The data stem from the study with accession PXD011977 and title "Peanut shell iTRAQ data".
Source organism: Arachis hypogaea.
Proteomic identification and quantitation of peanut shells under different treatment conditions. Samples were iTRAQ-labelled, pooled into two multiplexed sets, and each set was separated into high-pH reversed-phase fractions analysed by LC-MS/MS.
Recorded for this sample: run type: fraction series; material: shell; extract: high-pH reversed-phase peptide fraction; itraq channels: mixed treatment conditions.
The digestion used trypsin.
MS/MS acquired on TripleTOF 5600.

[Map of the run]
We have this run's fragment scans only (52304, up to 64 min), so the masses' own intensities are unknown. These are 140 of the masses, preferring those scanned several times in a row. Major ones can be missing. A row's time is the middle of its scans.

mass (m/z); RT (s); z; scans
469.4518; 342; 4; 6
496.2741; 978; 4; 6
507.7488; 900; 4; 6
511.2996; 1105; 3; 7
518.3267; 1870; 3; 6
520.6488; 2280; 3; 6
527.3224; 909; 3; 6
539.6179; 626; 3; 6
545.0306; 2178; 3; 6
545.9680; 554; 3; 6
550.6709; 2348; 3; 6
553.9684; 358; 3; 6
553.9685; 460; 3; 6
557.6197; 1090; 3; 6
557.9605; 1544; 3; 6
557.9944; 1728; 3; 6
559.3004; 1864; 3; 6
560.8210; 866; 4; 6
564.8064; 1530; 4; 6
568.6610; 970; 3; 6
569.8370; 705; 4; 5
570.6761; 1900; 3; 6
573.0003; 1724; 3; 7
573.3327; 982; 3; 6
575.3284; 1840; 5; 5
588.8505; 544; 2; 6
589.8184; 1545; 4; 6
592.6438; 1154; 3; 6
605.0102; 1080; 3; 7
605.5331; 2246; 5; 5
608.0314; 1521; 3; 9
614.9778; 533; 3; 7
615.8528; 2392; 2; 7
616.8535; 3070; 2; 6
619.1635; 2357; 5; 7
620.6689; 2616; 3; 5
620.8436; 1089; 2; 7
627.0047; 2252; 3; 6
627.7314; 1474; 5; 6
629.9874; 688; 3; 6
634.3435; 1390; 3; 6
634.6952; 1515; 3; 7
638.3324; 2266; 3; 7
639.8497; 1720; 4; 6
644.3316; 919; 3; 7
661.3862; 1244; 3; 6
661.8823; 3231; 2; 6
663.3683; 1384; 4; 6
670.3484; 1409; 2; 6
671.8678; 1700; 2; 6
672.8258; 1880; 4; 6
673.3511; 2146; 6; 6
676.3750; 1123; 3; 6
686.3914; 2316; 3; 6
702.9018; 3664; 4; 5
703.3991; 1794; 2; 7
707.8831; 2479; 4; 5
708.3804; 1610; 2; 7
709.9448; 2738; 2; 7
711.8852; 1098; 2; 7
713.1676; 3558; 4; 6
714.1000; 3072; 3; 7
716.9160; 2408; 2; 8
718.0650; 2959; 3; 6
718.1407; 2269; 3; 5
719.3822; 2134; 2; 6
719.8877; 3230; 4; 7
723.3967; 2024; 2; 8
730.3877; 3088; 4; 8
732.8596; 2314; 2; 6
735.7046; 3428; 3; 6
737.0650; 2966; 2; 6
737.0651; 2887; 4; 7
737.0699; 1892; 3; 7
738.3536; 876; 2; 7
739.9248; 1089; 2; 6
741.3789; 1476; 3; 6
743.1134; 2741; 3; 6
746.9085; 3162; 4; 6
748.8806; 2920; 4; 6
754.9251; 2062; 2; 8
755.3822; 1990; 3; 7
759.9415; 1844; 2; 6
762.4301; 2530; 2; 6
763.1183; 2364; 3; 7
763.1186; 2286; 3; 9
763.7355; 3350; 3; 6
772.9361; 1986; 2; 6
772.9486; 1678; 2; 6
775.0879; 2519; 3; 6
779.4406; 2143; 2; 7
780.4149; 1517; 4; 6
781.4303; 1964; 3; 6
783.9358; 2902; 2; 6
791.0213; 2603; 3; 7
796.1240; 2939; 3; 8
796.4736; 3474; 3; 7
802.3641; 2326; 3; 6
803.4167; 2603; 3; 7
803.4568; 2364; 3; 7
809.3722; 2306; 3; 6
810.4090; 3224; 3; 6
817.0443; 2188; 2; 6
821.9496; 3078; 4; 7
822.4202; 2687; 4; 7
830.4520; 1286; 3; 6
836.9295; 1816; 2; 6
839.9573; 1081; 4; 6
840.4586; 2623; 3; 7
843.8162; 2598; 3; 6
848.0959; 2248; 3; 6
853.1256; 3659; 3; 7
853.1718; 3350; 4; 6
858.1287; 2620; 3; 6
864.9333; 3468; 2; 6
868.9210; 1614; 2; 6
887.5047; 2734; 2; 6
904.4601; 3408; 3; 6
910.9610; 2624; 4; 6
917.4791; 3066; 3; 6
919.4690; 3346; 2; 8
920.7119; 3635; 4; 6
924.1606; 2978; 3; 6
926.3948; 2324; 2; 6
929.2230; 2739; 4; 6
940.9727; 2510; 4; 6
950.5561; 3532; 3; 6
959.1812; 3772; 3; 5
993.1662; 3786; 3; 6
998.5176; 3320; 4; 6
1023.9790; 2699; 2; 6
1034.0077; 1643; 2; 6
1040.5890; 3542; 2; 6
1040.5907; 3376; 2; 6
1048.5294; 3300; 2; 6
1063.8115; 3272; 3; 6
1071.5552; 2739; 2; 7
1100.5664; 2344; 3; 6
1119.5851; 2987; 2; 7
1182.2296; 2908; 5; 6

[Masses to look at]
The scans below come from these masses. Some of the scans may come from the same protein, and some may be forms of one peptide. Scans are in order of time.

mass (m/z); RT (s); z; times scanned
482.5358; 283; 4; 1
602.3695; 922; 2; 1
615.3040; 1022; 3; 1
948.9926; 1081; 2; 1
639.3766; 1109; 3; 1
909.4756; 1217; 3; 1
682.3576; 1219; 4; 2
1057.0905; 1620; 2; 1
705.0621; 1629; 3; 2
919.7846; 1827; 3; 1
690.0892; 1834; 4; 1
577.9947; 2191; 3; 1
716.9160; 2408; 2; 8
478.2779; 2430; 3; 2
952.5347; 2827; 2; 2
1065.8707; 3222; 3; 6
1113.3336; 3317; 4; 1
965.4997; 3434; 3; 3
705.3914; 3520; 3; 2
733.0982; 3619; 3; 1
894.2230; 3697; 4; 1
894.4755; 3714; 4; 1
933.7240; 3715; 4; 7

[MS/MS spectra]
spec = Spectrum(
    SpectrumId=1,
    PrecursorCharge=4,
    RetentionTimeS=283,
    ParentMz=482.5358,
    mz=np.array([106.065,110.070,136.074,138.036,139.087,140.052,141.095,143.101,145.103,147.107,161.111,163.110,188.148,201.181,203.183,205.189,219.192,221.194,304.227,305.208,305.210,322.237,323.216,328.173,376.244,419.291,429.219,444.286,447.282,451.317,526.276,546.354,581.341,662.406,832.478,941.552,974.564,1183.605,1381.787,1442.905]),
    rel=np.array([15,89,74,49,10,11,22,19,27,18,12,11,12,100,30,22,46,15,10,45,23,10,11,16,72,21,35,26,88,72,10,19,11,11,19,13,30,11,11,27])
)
Marked peaks:
mz,ion
447.282,b2
451.317,y1
376.244,b1
429.219,internal TGNR
974.564,b7
305.210,whole tag
419.291,a2
546.354,b3
328.173,internal GNR
1381.787,y10
662.406,y3
Peptide call: [+304.2054]-AAVTGNRPPPPNK[+304.2054] (99%)
Protein: Bifunctional inhibitor/plant lipid transfer protein/seed storage helical domain-containing protein (Ahy_B07g088739, A0A444YFA6)

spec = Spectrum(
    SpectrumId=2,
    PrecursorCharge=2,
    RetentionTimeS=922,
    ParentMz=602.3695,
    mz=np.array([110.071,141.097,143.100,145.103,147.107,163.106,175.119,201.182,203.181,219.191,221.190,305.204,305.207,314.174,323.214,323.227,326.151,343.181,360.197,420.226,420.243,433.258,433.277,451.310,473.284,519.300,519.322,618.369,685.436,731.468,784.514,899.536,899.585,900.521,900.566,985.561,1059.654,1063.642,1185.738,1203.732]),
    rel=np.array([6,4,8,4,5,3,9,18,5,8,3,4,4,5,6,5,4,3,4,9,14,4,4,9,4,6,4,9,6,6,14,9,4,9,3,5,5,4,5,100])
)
Marked peaks:
mz,ion
1203.732,precursor
784.514,y7
420.243,b1
618.369,b3
175.119,y1
519.300,b2
731.468,b4
685.436,y6
473.284,y4
360.197,y3
Peptide call: [+304.2054]-DVVLIANR (99%)
Protein: 40S ribosomal protein S7 (Ahy_B05g075091, A0A444Z0F7)

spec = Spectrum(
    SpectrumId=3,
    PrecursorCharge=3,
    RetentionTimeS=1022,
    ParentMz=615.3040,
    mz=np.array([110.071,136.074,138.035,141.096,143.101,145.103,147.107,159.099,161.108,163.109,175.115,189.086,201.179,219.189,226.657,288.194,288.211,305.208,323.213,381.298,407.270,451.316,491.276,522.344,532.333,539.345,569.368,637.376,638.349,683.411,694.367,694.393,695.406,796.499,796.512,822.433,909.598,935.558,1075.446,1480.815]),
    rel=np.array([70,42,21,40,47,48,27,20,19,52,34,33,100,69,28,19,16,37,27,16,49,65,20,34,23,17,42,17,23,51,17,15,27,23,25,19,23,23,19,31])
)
Marked peaks:
mz,ion
136.074,imm(Y)
638.349,b3-H2O
1075.446,y9
Peptide call: [+304.2054]-YTSLPTDEDDDIR (60%) / [+304.2054]-GEFSEDEVDLMIR (10%) / another sequence or form (30%)
Protein: Uncharacterized protein (Ahy_A06g026292, A0A444YGC9), if the peptide is right

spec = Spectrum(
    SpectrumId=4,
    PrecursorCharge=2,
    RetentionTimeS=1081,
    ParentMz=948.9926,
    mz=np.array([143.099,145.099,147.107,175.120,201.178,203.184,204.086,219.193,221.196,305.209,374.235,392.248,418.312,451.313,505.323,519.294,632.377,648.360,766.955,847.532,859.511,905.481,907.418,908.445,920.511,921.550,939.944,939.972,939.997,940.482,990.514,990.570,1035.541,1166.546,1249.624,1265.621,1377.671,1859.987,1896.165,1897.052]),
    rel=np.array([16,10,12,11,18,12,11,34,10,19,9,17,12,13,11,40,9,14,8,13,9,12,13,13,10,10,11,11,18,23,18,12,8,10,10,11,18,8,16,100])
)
Marked peaks:
mz,ion
519.294,y5
940.482,precursor-NH3^2
939.997,precursor-H2O^2
1377.671,y13
392.248,b1
648.360,b3
175.120,y1
1265.621,b9
1166.546,b8
1249.624,y12
632.377,y6
859.511,y8
Peptide call: [+304.2054]-SQQSGDMQVIGSLSR (99%)
Protein: TBC1 domain family member 9B (Ahy_B09g099491, A0A444XU18)

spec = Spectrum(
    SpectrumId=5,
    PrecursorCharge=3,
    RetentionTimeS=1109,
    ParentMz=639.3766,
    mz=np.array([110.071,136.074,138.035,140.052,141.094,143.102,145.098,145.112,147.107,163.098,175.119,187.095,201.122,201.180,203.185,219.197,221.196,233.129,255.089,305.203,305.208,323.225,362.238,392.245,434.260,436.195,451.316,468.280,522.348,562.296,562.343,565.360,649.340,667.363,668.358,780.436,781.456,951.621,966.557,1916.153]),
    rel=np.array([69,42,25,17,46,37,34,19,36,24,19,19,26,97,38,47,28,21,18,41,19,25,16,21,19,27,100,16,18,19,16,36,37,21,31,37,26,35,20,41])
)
Marked peaks:
mz,ion
451.316,y1
136.074,imm(Y)
649.340,b3
562.296,b2
522.348,y2
Peptide call: [+304.2054]-C[+57.0215]PSVRYLTIAK[+304.2054] (30%) / another sequence or form (70%)
Protein: Uncharacterized protein (Ahy_B03g066742, A0A445A4R8), if the peptide is right

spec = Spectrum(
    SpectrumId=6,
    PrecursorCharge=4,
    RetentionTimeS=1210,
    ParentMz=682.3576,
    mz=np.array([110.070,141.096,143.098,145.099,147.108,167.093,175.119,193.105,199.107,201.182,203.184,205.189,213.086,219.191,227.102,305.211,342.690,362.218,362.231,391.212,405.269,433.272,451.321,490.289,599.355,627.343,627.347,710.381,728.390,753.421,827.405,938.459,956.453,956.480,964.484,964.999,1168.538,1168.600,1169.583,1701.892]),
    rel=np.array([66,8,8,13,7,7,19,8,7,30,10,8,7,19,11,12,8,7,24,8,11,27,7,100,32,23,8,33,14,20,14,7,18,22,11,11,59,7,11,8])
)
Marked peaks:
mz,ion
490.289,b3
110.070,imm(H)
1168.538,y10
710.381,b5-H2O
599.355,a4
433.272,b2
362.231,b1
175.119,y1
956.453,y8
728.390,b5
827.405,y7
305.211,whole tag
227.102,internal PE
964.484,y14^2
405.269,a2
627.347,b4
391.212,b6-H2O^2
1701.892,y12
938.459,y8-H2O
213.086,internal PD
199.107,internal PE-CO
Peptide call: [+304.2054]-GAGHTAPETK[+304.2054]PDEGFAMFVR (99%)
Protein: Serine carboxypeptidase-like (Ahy_A02g007121, A0A445EBI8)

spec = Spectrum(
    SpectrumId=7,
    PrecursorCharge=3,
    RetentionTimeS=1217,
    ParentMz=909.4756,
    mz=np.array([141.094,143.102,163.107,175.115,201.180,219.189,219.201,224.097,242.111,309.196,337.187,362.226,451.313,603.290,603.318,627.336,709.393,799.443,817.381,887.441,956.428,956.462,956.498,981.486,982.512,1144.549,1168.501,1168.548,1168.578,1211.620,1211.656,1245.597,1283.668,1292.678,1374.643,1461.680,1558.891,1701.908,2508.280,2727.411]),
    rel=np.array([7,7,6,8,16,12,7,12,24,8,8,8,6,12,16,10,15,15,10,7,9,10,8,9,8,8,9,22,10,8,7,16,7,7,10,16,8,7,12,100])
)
Marked peaks:
mz,ion
1168.548,y10
799.443,b6
1558.891,b10
1701.908,y12
Peptide call: [+304.2054]-GAGHTAPETK[+304.2054]PDEGFAMFVR (60%) / another sequence or form (40%)
Protein: Serine carboxypeptidase-like (Ahy_A02g007121, A0A445EBI8), if the peptide is right

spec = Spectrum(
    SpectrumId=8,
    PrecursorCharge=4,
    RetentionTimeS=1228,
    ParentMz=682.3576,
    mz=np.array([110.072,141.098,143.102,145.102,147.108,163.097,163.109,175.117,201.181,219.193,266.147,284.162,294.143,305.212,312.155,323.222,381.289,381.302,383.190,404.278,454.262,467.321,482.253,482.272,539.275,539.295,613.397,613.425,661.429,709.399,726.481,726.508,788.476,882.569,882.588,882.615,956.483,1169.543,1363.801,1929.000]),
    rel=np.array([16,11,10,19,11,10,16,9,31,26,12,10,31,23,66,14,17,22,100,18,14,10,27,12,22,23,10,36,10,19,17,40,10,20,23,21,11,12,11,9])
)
Marked peaks:
mz,ion
305.212,whole tag
110.072,imm(H)
956.483,y8
175.117,y1
Peptide call: [+304.2054]-GAGHTAPETK[+304.2054]PDEGFAMFVR (60%) / another sequence or form (40%)
Protein: Serine carboxypeptidase-like (Ahy_A02g007121, A0A445EBI8), if the peptide is right

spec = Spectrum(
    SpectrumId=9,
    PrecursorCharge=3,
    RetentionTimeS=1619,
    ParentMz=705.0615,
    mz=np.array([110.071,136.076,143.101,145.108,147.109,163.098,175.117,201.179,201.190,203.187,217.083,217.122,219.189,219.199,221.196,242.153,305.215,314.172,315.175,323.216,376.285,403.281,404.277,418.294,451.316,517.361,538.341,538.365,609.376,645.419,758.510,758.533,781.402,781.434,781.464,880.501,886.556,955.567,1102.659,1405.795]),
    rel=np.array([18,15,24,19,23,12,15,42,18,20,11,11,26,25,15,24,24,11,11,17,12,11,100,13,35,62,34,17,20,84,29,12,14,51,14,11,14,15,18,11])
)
Marked peaks:
mz,ion
404.277,b1
645.419,b3
517.361,b2
781.434,y5
451.316,y1
538.341,y2
758.510,b4
609.376,y3
1102.659,b7
955.567,b6-H2O
886.556,b5
376.285,a1
880.501,y6
217.083,internal SE
Peptide call: [+304.2054]-VIQLQSEMVGN[+0.9840]ASK[+304.2054] (98%)
Protein: THAP4-like heme-binding domain-containing protein (Ahy_B08g091244, A0A444Y1S6)

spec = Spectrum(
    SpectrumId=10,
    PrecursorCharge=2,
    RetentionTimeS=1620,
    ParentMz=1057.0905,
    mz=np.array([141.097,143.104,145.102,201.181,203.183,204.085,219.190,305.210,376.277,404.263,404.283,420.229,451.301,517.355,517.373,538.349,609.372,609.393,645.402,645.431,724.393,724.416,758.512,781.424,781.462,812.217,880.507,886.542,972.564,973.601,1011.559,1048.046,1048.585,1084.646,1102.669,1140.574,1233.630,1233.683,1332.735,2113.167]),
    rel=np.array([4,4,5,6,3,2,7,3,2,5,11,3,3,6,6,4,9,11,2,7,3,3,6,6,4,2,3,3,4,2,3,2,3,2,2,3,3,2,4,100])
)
Same neutral mass as scan 9, at another charge and at about the same time. The peaks in common include that scan's b1, b2, b3, b4, y2, y5 and y6.
Marked peaks:
mz,ion
609.393,y3
404.283,b1
645.431,b3
517.373,b2
758.512,b4
781.424,y5
1332.735,b9
538.349,y2
724.416,y4
1048.585,precursor-NH3^2
1011.559,y7
880.507,y6
1140.574,y8
1233.683,b8
1084.646,b7-H2O
973.601,b6
Peptide call: [+304.2054]-VIQLQSEMVGN[+0.9840]ASK[+304.2054] (99%)
Protein: THAP4-like heme-binding domain-containing protein (Ahy_B08g091244, A0A444Y1S6)

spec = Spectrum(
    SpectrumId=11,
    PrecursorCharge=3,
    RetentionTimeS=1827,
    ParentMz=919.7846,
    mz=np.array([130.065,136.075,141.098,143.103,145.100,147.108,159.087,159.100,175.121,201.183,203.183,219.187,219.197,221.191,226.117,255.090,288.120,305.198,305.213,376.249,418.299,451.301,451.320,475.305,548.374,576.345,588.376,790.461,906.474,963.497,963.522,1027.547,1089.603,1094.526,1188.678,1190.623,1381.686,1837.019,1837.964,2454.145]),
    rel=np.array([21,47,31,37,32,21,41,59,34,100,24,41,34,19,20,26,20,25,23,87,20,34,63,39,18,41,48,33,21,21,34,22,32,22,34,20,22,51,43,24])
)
Marked peaks:
mz,ion
376.249,b1
451.320,y1
588.376,y2
136.075,imm(Y)
305.213,whole tag
1027.547,y5
1094.526,b8
906.474,b6
963.497,b7
1190.623,y6
288.120,internal TAD
548.374,a3
Peptide call: [+304.2054]-AVTSQDGMTADWYYFEHK[+304.2054] (90%)
Protein: GMP synthase [glutamine-hydrolyzing] (Ahy_B03g064138, A0A444ZZ58)

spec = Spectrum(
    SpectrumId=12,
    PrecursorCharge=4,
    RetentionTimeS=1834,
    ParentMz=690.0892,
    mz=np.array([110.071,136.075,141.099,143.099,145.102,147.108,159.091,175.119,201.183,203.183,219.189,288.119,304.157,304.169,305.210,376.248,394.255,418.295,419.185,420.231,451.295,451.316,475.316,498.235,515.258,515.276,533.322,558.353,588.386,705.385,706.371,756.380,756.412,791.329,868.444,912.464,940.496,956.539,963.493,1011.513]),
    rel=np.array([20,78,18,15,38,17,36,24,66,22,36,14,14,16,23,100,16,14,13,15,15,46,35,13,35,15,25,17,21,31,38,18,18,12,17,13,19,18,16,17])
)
Same neutral mass as scan 11, at another charge and at about the same time. Shared peaks include that scan's b1, b7 and y1.
Marked peaks:
mz,ion
376.248,b1
136.075,imm(Y)
451.316,y1
159.091,imm(W)
475.316,b2
305.210,whole tag
110.071,imm(H)
558.353,b3-H2O
963.493,b7
288.119,internal TAD
Peptide call: [+304.2054]-AVTSQDGMTADWYYFEHK[+304.2054] (90%)
Protein: GMP synthase [glutamine-hydrolyzing] (Ahy_B03g064138, A0A444ZZ58)

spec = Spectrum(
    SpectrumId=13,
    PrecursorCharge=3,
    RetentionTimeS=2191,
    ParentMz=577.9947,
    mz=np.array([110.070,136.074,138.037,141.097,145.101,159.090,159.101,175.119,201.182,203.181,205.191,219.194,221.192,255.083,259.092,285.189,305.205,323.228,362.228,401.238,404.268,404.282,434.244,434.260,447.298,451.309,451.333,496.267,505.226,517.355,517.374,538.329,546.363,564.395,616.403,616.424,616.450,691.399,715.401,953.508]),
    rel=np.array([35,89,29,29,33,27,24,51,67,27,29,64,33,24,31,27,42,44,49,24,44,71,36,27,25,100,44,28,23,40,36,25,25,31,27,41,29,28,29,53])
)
Marked peaks: no ion series assigned
Peptide call: none found

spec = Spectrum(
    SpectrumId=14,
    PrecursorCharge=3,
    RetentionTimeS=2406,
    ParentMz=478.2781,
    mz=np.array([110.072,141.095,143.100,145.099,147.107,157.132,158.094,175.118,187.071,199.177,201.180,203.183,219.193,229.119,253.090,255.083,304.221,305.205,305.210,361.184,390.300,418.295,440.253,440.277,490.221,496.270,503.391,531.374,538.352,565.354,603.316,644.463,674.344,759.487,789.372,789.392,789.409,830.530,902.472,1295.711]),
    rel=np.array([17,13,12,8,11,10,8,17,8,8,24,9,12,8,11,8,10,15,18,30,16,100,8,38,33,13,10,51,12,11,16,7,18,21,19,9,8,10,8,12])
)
Marked peaks:
mz,ion
418.295,b1
531.374,b2
490.221,y4
361.184,y3
759.487,b4
789.372,y7
674.344,y6
305.210,whole tag
175.118,y1
603.316,y5
390.300,a1
830.530,b5
503.391,a2
158.094,y1-NH3
902.472,y8
229.119,internal LD
187.071,internal DA
644.463,b3
Peptide call: [+304.2054]-LLLDAIEGER (99%)
Protein: Glucose-6-phosphate 1-dehydrogenase (Ahy_A04g017237, A0A445DAE4)

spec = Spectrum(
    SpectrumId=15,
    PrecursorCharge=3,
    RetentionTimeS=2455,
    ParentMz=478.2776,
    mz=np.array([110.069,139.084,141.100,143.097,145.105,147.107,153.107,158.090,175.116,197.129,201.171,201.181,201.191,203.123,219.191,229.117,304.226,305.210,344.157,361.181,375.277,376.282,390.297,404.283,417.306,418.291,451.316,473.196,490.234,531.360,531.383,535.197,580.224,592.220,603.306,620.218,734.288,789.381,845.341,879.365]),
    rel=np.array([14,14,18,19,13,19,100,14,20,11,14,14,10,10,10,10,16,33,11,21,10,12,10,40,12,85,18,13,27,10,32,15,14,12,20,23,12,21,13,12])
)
Same precursor as scan 14. The peaks in common include that scan's b1, b2, y1, y3, y5 and y7.
Marked peaks:
mz,ion
418.291,b1
305.210,whole tag
531.383,b2
490.234,y4
361.181,y3
789.381,y7
175.116,y1
603.306,y5
158.090,y1-NH3
473.196,y4-NH3
344.157,y3-NH3
390.297,a1
Peptide call: [+304.2054]-LLLDAIEGER (99%)
Protein: Glucose-6-phosphate 1-dehydrogenase (Ahy_A04g017237, A0A445DAE4)

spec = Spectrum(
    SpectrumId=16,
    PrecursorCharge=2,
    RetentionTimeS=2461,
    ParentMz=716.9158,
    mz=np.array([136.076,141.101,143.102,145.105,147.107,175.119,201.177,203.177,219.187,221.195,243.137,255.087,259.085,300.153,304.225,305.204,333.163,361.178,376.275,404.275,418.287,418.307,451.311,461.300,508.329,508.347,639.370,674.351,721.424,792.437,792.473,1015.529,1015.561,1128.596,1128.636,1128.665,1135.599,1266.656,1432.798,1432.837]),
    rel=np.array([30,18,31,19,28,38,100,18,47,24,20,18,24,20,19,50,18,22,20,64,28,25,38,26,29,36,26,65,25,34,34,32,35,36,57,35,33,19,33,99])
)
The same neutral mass as scan 14, at another charge. Shared peaks include that scan's y1, y3 and y6.
Marked peaks:
mz,ion
1432.837,precursor
674.351,y6
175.119,y1
1015.529,y9
361.178,y3
Peptide call: [+304.2054]-LLLDAIEGER (90%)
Protein: Glucose-6-phosphate 1-dehydrogenase (Ahy_A04g017237, A0A445DAE4)

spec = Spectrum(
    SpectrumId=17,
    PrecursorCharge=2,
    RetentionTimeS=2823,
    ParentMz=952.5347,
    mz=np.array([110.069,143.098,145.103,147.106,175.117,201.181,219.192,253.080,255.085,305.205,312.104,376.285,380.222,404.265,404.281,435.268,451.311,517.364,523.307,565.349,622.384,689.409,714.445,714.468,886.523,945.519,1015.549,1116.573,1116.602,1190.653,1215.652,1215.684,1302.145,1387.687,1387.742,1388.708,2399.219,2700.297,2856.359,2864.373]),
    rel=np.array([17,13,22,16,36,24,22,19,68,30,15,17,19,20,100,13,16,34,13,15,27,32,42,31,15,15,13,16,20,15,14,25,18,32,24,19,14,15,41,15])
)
Marked peaks:
mz,ion
404.281,b1
714.445,y6
175.117,y1
517.364,b2
689.409,b4
1387.687,y13
1116.602,y10
376.285,a1
1215.652,y11
1015.549,y9
Peptide call: [+304.2054]-VLGDVTEGDALEILR (99%)
Protein: GMP synthase [glutamine-hydrolyzing] (Ahy_B03g064138, A0A444ZZ58)

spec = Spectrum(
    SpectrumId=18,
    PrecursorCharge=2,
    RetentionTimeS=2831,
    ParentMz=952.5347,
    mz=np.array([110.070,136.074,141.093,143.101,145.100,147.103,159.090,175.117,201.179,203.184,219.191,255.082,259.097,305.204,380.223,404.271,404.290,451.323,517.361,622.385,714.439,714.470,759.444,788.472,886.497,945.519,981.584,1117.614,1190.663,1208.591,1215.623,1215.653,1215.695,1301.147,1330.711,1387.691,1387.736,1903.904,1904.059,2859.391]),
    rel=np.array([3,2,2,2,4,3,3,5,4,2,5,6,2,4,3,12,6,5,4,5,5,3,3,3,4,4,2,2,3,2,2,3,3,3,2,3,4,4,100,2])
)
Same precursor as scan 17 and at about the same time. Recurring here: scan 17's b1, b2, y1, y6, y11 and y13.
Marked peaks:
mz,ion
404.271,b1
175.117,y1
714.439,y6
886.497,y8
517.361,b2
1387.691,y13
1215.653,y11
788.472,b5
Peptide call: [+304.2054]-VLGDVTEGDALEILR (90%)
Protein: GMP synthase [glutamine-hydrolyzing] (Ahy_B03g064138, A0A444ZZ58)

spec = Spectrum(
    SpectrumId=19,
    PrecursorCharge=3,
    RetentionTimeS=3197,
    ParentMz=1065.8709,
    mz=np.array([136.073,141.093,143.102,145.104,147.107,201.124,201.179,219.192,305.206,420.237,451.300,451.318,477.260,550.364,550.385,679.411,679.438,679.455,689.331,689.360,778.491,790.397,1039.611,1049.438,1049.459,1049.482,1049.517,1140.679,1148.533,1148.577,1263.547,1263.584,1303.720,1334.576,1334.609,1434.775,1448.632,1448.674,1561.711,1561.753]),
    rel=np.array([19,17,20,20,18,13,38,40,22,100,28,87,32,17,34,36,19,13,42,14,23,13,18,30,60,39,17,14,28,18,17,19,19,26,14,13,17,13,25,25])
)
Marked peaks: no ion series assigned
Peptide call: unidentified

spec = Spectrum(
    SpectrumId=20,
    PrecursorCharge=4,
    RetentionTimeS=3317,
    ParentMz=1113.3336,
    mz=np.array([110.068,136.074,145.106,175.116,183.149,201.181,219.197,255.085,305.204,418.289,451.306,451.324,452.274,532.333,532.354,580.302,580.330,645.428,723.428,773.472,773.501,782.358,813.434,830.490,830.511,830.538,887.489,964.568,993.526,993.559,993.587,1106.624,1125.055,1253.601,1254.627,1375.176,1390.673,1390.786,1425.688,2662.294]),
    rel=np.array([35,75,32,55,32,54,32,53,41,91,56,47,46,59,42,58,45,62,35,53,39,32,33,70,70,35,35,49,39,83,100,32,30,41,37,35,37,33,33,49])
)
Marked peaks:
mz,ion
418.289,b1
993.559,b6
136.074,imm(Y)
830.511,b5
645.428,b3
532.333,b2
580.302,y4
175.116,y1
773.472,b4
2662.294,y23
1253.601,y11
1390.673,y12
110.068,imm(H)
1375.176,y24^2
1425.688,y25^2
1390.786,b10
782.358,y6
1106.624,b7
Peptide call: [+304.2054]-INLQGYILGNPLTSGLEDNDRIPYVHGMGLISDELYR (90%)
Protein: Serine carboxypeptidase-like (Ahy_A02g007121, A0A445EBI8)

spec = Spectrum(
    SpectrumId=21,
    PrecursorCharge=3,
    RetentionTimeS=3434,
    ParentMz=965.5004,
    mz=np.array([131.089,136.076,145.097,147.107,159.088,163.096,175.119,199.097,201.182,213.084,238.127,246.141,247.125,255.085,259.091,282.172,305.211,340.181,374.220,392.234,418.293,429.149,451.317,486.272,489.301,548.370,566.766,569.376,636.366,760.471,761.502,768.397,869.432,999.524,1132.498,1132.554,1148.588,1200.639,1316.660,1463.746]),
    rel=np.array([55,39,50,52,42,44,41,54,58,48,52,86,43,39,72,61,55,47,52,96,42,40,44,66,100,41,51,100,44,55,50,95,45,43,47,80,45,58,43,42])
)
Marked peaks:
mz,ion
569.376,y5
768.397,b3
305.211,whole tag
1148.588,b6
175.119,y1
136.076,imm(Y)
Peptide call: [+304.2054]-WYNPPWFSEAIPSAPYDPLALR (60%) / another sequence or form (40%)
Protein: Asparagine synthetase [glutamine-hydrolyzing] (Ahy_A07g032414, A0A444YB10), if the peptide is right

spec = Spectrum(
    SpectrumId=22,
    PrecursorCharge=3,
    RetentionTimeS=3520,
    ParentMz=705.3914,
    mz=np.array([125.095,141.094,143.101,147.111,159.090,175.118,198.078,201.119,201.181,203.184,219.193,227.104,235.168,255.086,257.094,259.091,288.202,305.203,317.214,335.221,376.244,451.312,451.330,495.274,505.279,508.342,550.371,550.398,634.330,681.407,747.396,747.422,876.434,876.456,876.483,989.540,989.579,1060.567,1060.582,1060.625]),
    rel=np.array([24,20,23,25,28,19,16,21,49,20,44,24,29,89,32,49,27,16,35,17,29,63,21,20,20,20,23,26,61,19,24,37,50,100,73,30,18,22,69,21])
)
Marked peaks:
mz,ion
876.456,b5
1060.582,b7
451.312,y1
634.330,b3
747.422,b4
989.540,b6
376.244,b1
550.398,y2
Peptide call: [+304.2054]-AEELEIALMEMVK[+304.2054] (99%)
Protein: TBC1 domain family member 9B (Ahy_B09g099491, A0A444XU18)

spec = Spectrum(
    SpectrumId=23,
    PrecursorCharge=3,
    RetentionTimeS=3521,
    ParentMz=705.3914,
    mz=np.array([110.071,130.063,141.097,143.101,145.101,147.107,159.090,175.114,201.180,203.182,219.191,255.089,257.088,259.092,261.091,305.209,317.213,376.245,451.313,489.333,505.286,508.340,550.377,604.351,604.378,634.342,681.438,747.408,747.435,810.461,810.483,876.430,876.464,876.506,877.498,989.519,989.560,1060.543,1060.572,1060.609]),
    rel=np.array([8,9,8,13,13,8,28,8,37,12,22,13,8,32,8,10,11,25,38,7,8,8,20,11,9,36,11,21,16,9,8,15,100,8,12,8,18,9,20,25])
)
Same precursor as scan 22 and at about the same time. Shared peaks include that scan's b1, b3, b4, b5, b6, b7 and y1.
Marked peaks:
mz,ion
876.464,b5
451.313,y1
634.342,b3
376.245,b1
747.408,b4
1060.572,b7
550.377,y2
305.209,whole tag
810.461,y4
989.519,b6
505.286,b2
Peptide call: [+304.2054]-AEELEIALMEMVK[+304.2054] (99%)
Protein: TBC1 domain family member 9B (Ahy_B09g099491, A0A444XU18)

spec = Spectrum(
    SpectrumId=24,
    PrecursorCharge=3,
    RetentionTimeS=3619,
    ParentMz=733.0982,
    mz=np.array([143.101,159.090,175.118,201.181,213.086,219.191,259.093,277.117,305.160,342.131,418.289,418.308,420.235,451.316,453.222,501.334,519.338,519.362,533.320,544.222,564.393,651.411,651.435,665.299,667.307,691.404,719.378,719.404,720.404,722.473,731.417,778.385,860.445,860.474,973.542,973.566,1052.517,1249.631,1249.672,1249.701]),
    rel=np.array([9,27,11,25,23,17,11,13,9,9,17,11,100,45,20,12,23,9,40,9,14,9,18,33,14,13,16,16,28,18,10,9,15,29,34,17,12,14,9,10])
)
Marked peaks:
mz,ion
451.316,y1
973.542,b6
860.474,b5
519.338,b2
651.435,y3
722.473,y4
418.289,b1
564.393,y2
501.334,b2-H2O
731.417,b4
1249.672,b8
Peptide call: [+304.2054]-LTPDELFELIASIK[+304.2054] (99%)
Protein: Glutamyl-tRNA(Gln) amidotransferase subunit B, chloroplastic/mitochondrial (GATB, A0A445DNI1)

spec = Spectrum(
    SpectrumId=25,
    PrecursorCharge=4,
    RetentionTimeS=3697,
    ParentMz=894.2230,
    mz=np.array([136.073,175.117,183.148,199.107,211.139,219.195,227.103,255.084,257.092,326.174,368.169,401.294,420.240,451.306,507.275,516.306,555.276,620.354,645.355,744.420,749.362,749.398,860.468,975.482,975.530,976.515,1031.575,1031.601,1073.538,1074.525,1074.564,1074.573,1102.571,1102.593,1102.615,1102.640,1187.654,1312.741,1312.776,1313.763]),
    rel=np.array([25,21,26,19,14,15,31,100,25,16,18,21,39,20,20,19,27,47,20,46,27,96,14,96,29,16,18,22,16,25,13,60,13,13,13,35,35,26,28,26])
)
Marked peaks:
mz,ion
975.482,b6
749.398,b4
620.354,b3
744.420,y6
420.240,b1
1187.654,b8
227.103,internal EP
555.276,internal PTAGLD
1312.741,y12
136.073,imm(Y)
175.117,y1
401.294,y3
507.275,b2
645.355,y5
199.107,internal PT
516.306,y4
1031.575,y9
1074.564,b7
1102.615,y10
Peptide call: [+304.2054]-DSIEPEVLLYDEPTAGLDPIASTVVEDLIR (99%)
Protein: ABC transporter domain-containing protein (Ahy_A04g018066, A0A445DCT5)

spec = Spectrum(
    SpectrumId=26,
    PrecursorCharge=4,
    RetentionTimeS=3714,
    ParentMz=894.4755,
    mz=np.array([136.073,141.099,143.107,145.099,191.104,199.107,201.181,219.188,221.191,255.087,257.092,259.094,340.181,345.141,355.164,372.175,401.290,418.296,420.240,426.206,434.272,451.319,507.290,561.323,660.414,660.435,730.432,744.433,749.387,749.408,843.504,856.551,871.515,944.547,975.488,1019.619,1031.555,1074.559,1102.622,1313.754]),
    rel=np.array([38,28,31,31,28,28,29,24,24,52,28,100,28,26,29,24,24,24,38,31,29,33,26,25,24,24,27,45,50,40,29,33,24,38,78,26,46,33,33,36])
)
Marked peaks:
mz,ion
975.488,b6
1031.555,y9
744.433,y6
749.408,b4
944.547,y8
136.073,imm(Y)
420.240,b1
1074.559,b7
1102.622,y10
843.504,y7
507.290,y9-H2O^2
401.290,y3
Peptide call: [+304.2054]-DSIEPEVLLYDEPTAGLDPIASTVVEDLIR with an M+1 precursor (90%)
Protein: ABC transporter domain-containing protein (Ahy_A04g018066, A0A445DCT5)

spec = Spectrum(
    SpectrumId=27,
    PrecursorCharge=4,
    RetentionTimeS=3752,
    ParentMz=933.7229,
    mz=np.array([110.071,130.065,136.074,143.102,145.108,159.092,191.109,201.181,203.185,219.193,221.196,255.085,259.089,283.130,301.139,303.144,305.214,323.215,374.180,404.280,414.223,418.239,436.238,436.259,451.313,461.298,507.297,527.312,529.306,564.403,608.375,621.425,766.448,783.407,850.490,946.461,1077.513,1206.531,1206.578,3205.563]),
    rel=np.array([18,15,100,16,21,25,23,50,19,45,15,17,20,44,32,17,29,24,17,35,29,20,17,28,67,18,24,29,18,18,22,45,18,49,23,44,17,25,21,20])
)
Marked peaks:
mz,ion
136.074,imm(Y)
451.313,y1
783.407,b4
621.425,y3
946.461,b5
305.214,whole tag
436.259,b1
1206.531,b7
507.297,b2
564.403,y2
1077.513,b6
Peptide call: [+304.2054]-MAFEYMETDTELGNLFGQAMAQAGSLGLK[+304.2054] (90%)
Protein: O-methyltransferase domain-containing protein (Ahy_B10g106469, A0A444XAY6)

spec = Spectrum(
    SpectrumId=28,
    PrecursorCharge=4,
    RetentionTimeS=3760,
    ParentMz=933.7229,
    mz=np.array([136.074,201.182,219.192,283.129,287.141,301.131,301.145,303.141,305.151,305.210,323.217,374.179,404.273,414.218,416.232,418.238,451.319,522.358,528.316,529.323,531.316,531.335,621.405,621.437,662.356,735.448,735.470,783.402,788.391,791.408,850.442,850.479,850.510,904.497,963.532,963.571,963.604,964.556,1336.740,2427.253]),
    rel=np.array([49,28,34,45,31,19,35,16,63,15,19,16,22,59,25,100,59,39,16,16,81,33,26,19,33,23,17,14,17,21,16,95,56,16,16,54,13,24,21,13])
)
Marked peaks:
mz,ion
451.319,y1
136.074,imm(Y)
305.210,whole tag
783.402,b4
Peptide call: [+304.2054]-MAFEYMETDTELGNLFGQAMAQAGSLGLK[+304.2054] (60%) / [+304.2054]-WVLRDDGTHELQSEC[+57.0215]GHHGHILALYVQTR (15%) / another sequence or form (25%)
Protein: O-methyltransferase domain-containing protein (Ahy_B10g106469, A0A444XAY6), if the peptide is right

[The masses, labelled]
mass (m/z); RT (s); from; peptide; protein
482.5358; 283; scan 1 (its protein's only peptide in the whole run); [+304.2054]-AAVTGNRPPPPNK[+304.2054]; Bifunctional inhibitor/plant lipid transfer protein/seed storage helical domain-containing protein (A0A444YFA6) (rests on one peptide)
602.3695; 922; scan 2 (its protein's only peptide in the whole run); [+304.2054]-DVVLIANR; 40S ribosomal protein S7 (A0A444Z0F7) (rests on one peptide)
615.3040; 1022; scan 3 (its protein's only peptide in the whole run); [+304.2054]-YTSLPTDEDDDIR (uncertain); Uncharacterized protein (A0A444YGC9), if the peptide is right (rests on one peptide)
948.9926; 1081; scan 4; [+304.2054]-SQQSGDMQVIGSLSR; TBC1 domain family member 9B (A0A444XU18)
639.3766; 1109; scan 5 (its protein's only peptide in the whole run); [+304.2054]-C[+57.0215]PSVRYLTIAK[+304.2054] (only a guess); Uncharacterized protein (A0A445A4R8), if the peptide is right (rests on one peptide)
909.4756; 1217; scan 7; [+304.2054]-GAGHTAPETK[+304.2054]PDEGFAMFVR (uncertain); Serine carboxypeptidase-like (A0A445EBI8), if the peptide is right
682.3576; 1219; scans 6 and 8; [+304.2054]-GAGHTAPETK[+304.2054]PDEGFAMFVR; Serine carboxypeptidase-like (A0A445EBI8)
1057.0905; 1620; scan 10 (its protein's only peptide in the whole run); [+304.2054]-VIQLQSEMVGN[+0.9840]ASK[+304.2054]; THAP4-like heme-binding domain-containing protein (A0A444Y1S6) (rests on one peptide)
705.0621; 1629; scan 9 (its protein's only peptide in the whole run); [+304.2054]-VIQLQSEMVGN[+0.9840]ASK[+304.2054]; THAP4-like heme-binding domain-containing protein (A0A444Y1S6) (rests on one peptide)
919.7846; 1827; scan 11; [+304.2054]-AVTSQDGMTADWYYFEHK[+304.2054]; GMP synthase [glutamine-hydrolyzing] (A0A444ZZ58)
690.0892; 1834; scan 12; [+304.2054]-AVTSQDGMTADWYYFEHK[+304.2054]; GMP synthase [glutamine-hydrolyzing] (A0A444ZZ58)
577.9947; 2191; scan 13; no label; -
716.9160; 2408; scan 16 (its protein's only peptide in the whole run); [+304.2054]-LLLDAIEGER; Glucose-6-phosphate 1-dehydrogenase (A0A445DAE4) (rests on one peptide)
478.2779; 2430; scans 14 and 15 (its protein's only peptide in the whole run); [+304.2054]-LLLDAIEGER; Glucose-6-phosphate 1-dehydrogenase (A0A445DAE4) (rests on one peptide)
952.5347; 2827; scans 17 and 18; [+304.2054]-VLGDVTEGDALEILR; GMP synthase [glutamine-hydrolyzing] (A0A444ZZ58)
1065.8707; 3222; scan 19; no label; -
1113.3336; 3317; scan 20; [+304.2054]-INLQGYILGNPLTSGLEDNDRIPYVHGMGLISDELYR; Serine carboxypeptidase-like (A0A445EBI8)
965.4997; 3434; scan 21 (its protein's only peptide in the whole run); [+304.2054]-WYNPPWFSEAIPSAPYDPLALR (uncertain); Asparagine synthetase [glutamine-hydrolyzing] (A0A444YB10), if the peptide is right (rests on one peptide)
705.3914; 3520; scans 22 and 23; [+304.2054]-AEELEIALMEMVK[+304.2054]; TBC1 domain family member 9B (A0A444XU18)
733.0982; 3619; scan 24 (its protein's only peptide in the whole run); [+304.2054]-LTPDELFELIASIK[+304.2054]; GATB (rests on one peptide)
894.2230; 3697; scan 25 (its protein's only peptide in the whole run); [+304.2054]-DSIEPEVLLYDEPTAGLDPIASTVVEDLIR; ABC transporter domain-containing protein (A0A445DCT5) (rests on one peptide)
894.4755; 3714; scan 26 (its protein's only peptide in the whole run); [+304.2054]-DSIEPEVLLYDEPTAGLDPIASTVVEDLIR with an M+1 precursor; ABC transporter domain-containing protein (A0A445DCT5) (rests on one peptide)
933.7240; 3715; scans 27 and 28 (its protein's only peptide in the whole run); [+304.2054]-MAFEYMETDTELGNLFGQAMAQAGSLGLK[+304.2054]; O-methyltransferase domain-containing protein (A0A444XAY6) (rests on one peptide)

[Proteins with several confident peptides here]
- Scans 4, 22 and 23: 2 peptides of TBC1 domain family member 9B (Ahy_B09g099491, A0A444XU18). These scans cover residues 557-571 and 623-635 of its 861 residues.
- Scans 6 and 20: 2 peptides of Serine carboxypeptidase-like (Ahy_A02g007121, A0A445EBI8). These scans cover residues 210-246 and 443-462 of its 469 residues. Scans 7 and 8 may belong here too.
- Scans 11, 12, 17 and 18: 2 peptides of GMP synthase [glutamine-hydrolyzing] (Ahy_B03g064138, A0A444ZZ58). These scans cover residues 420-434 and 483-500 of its 534 residues.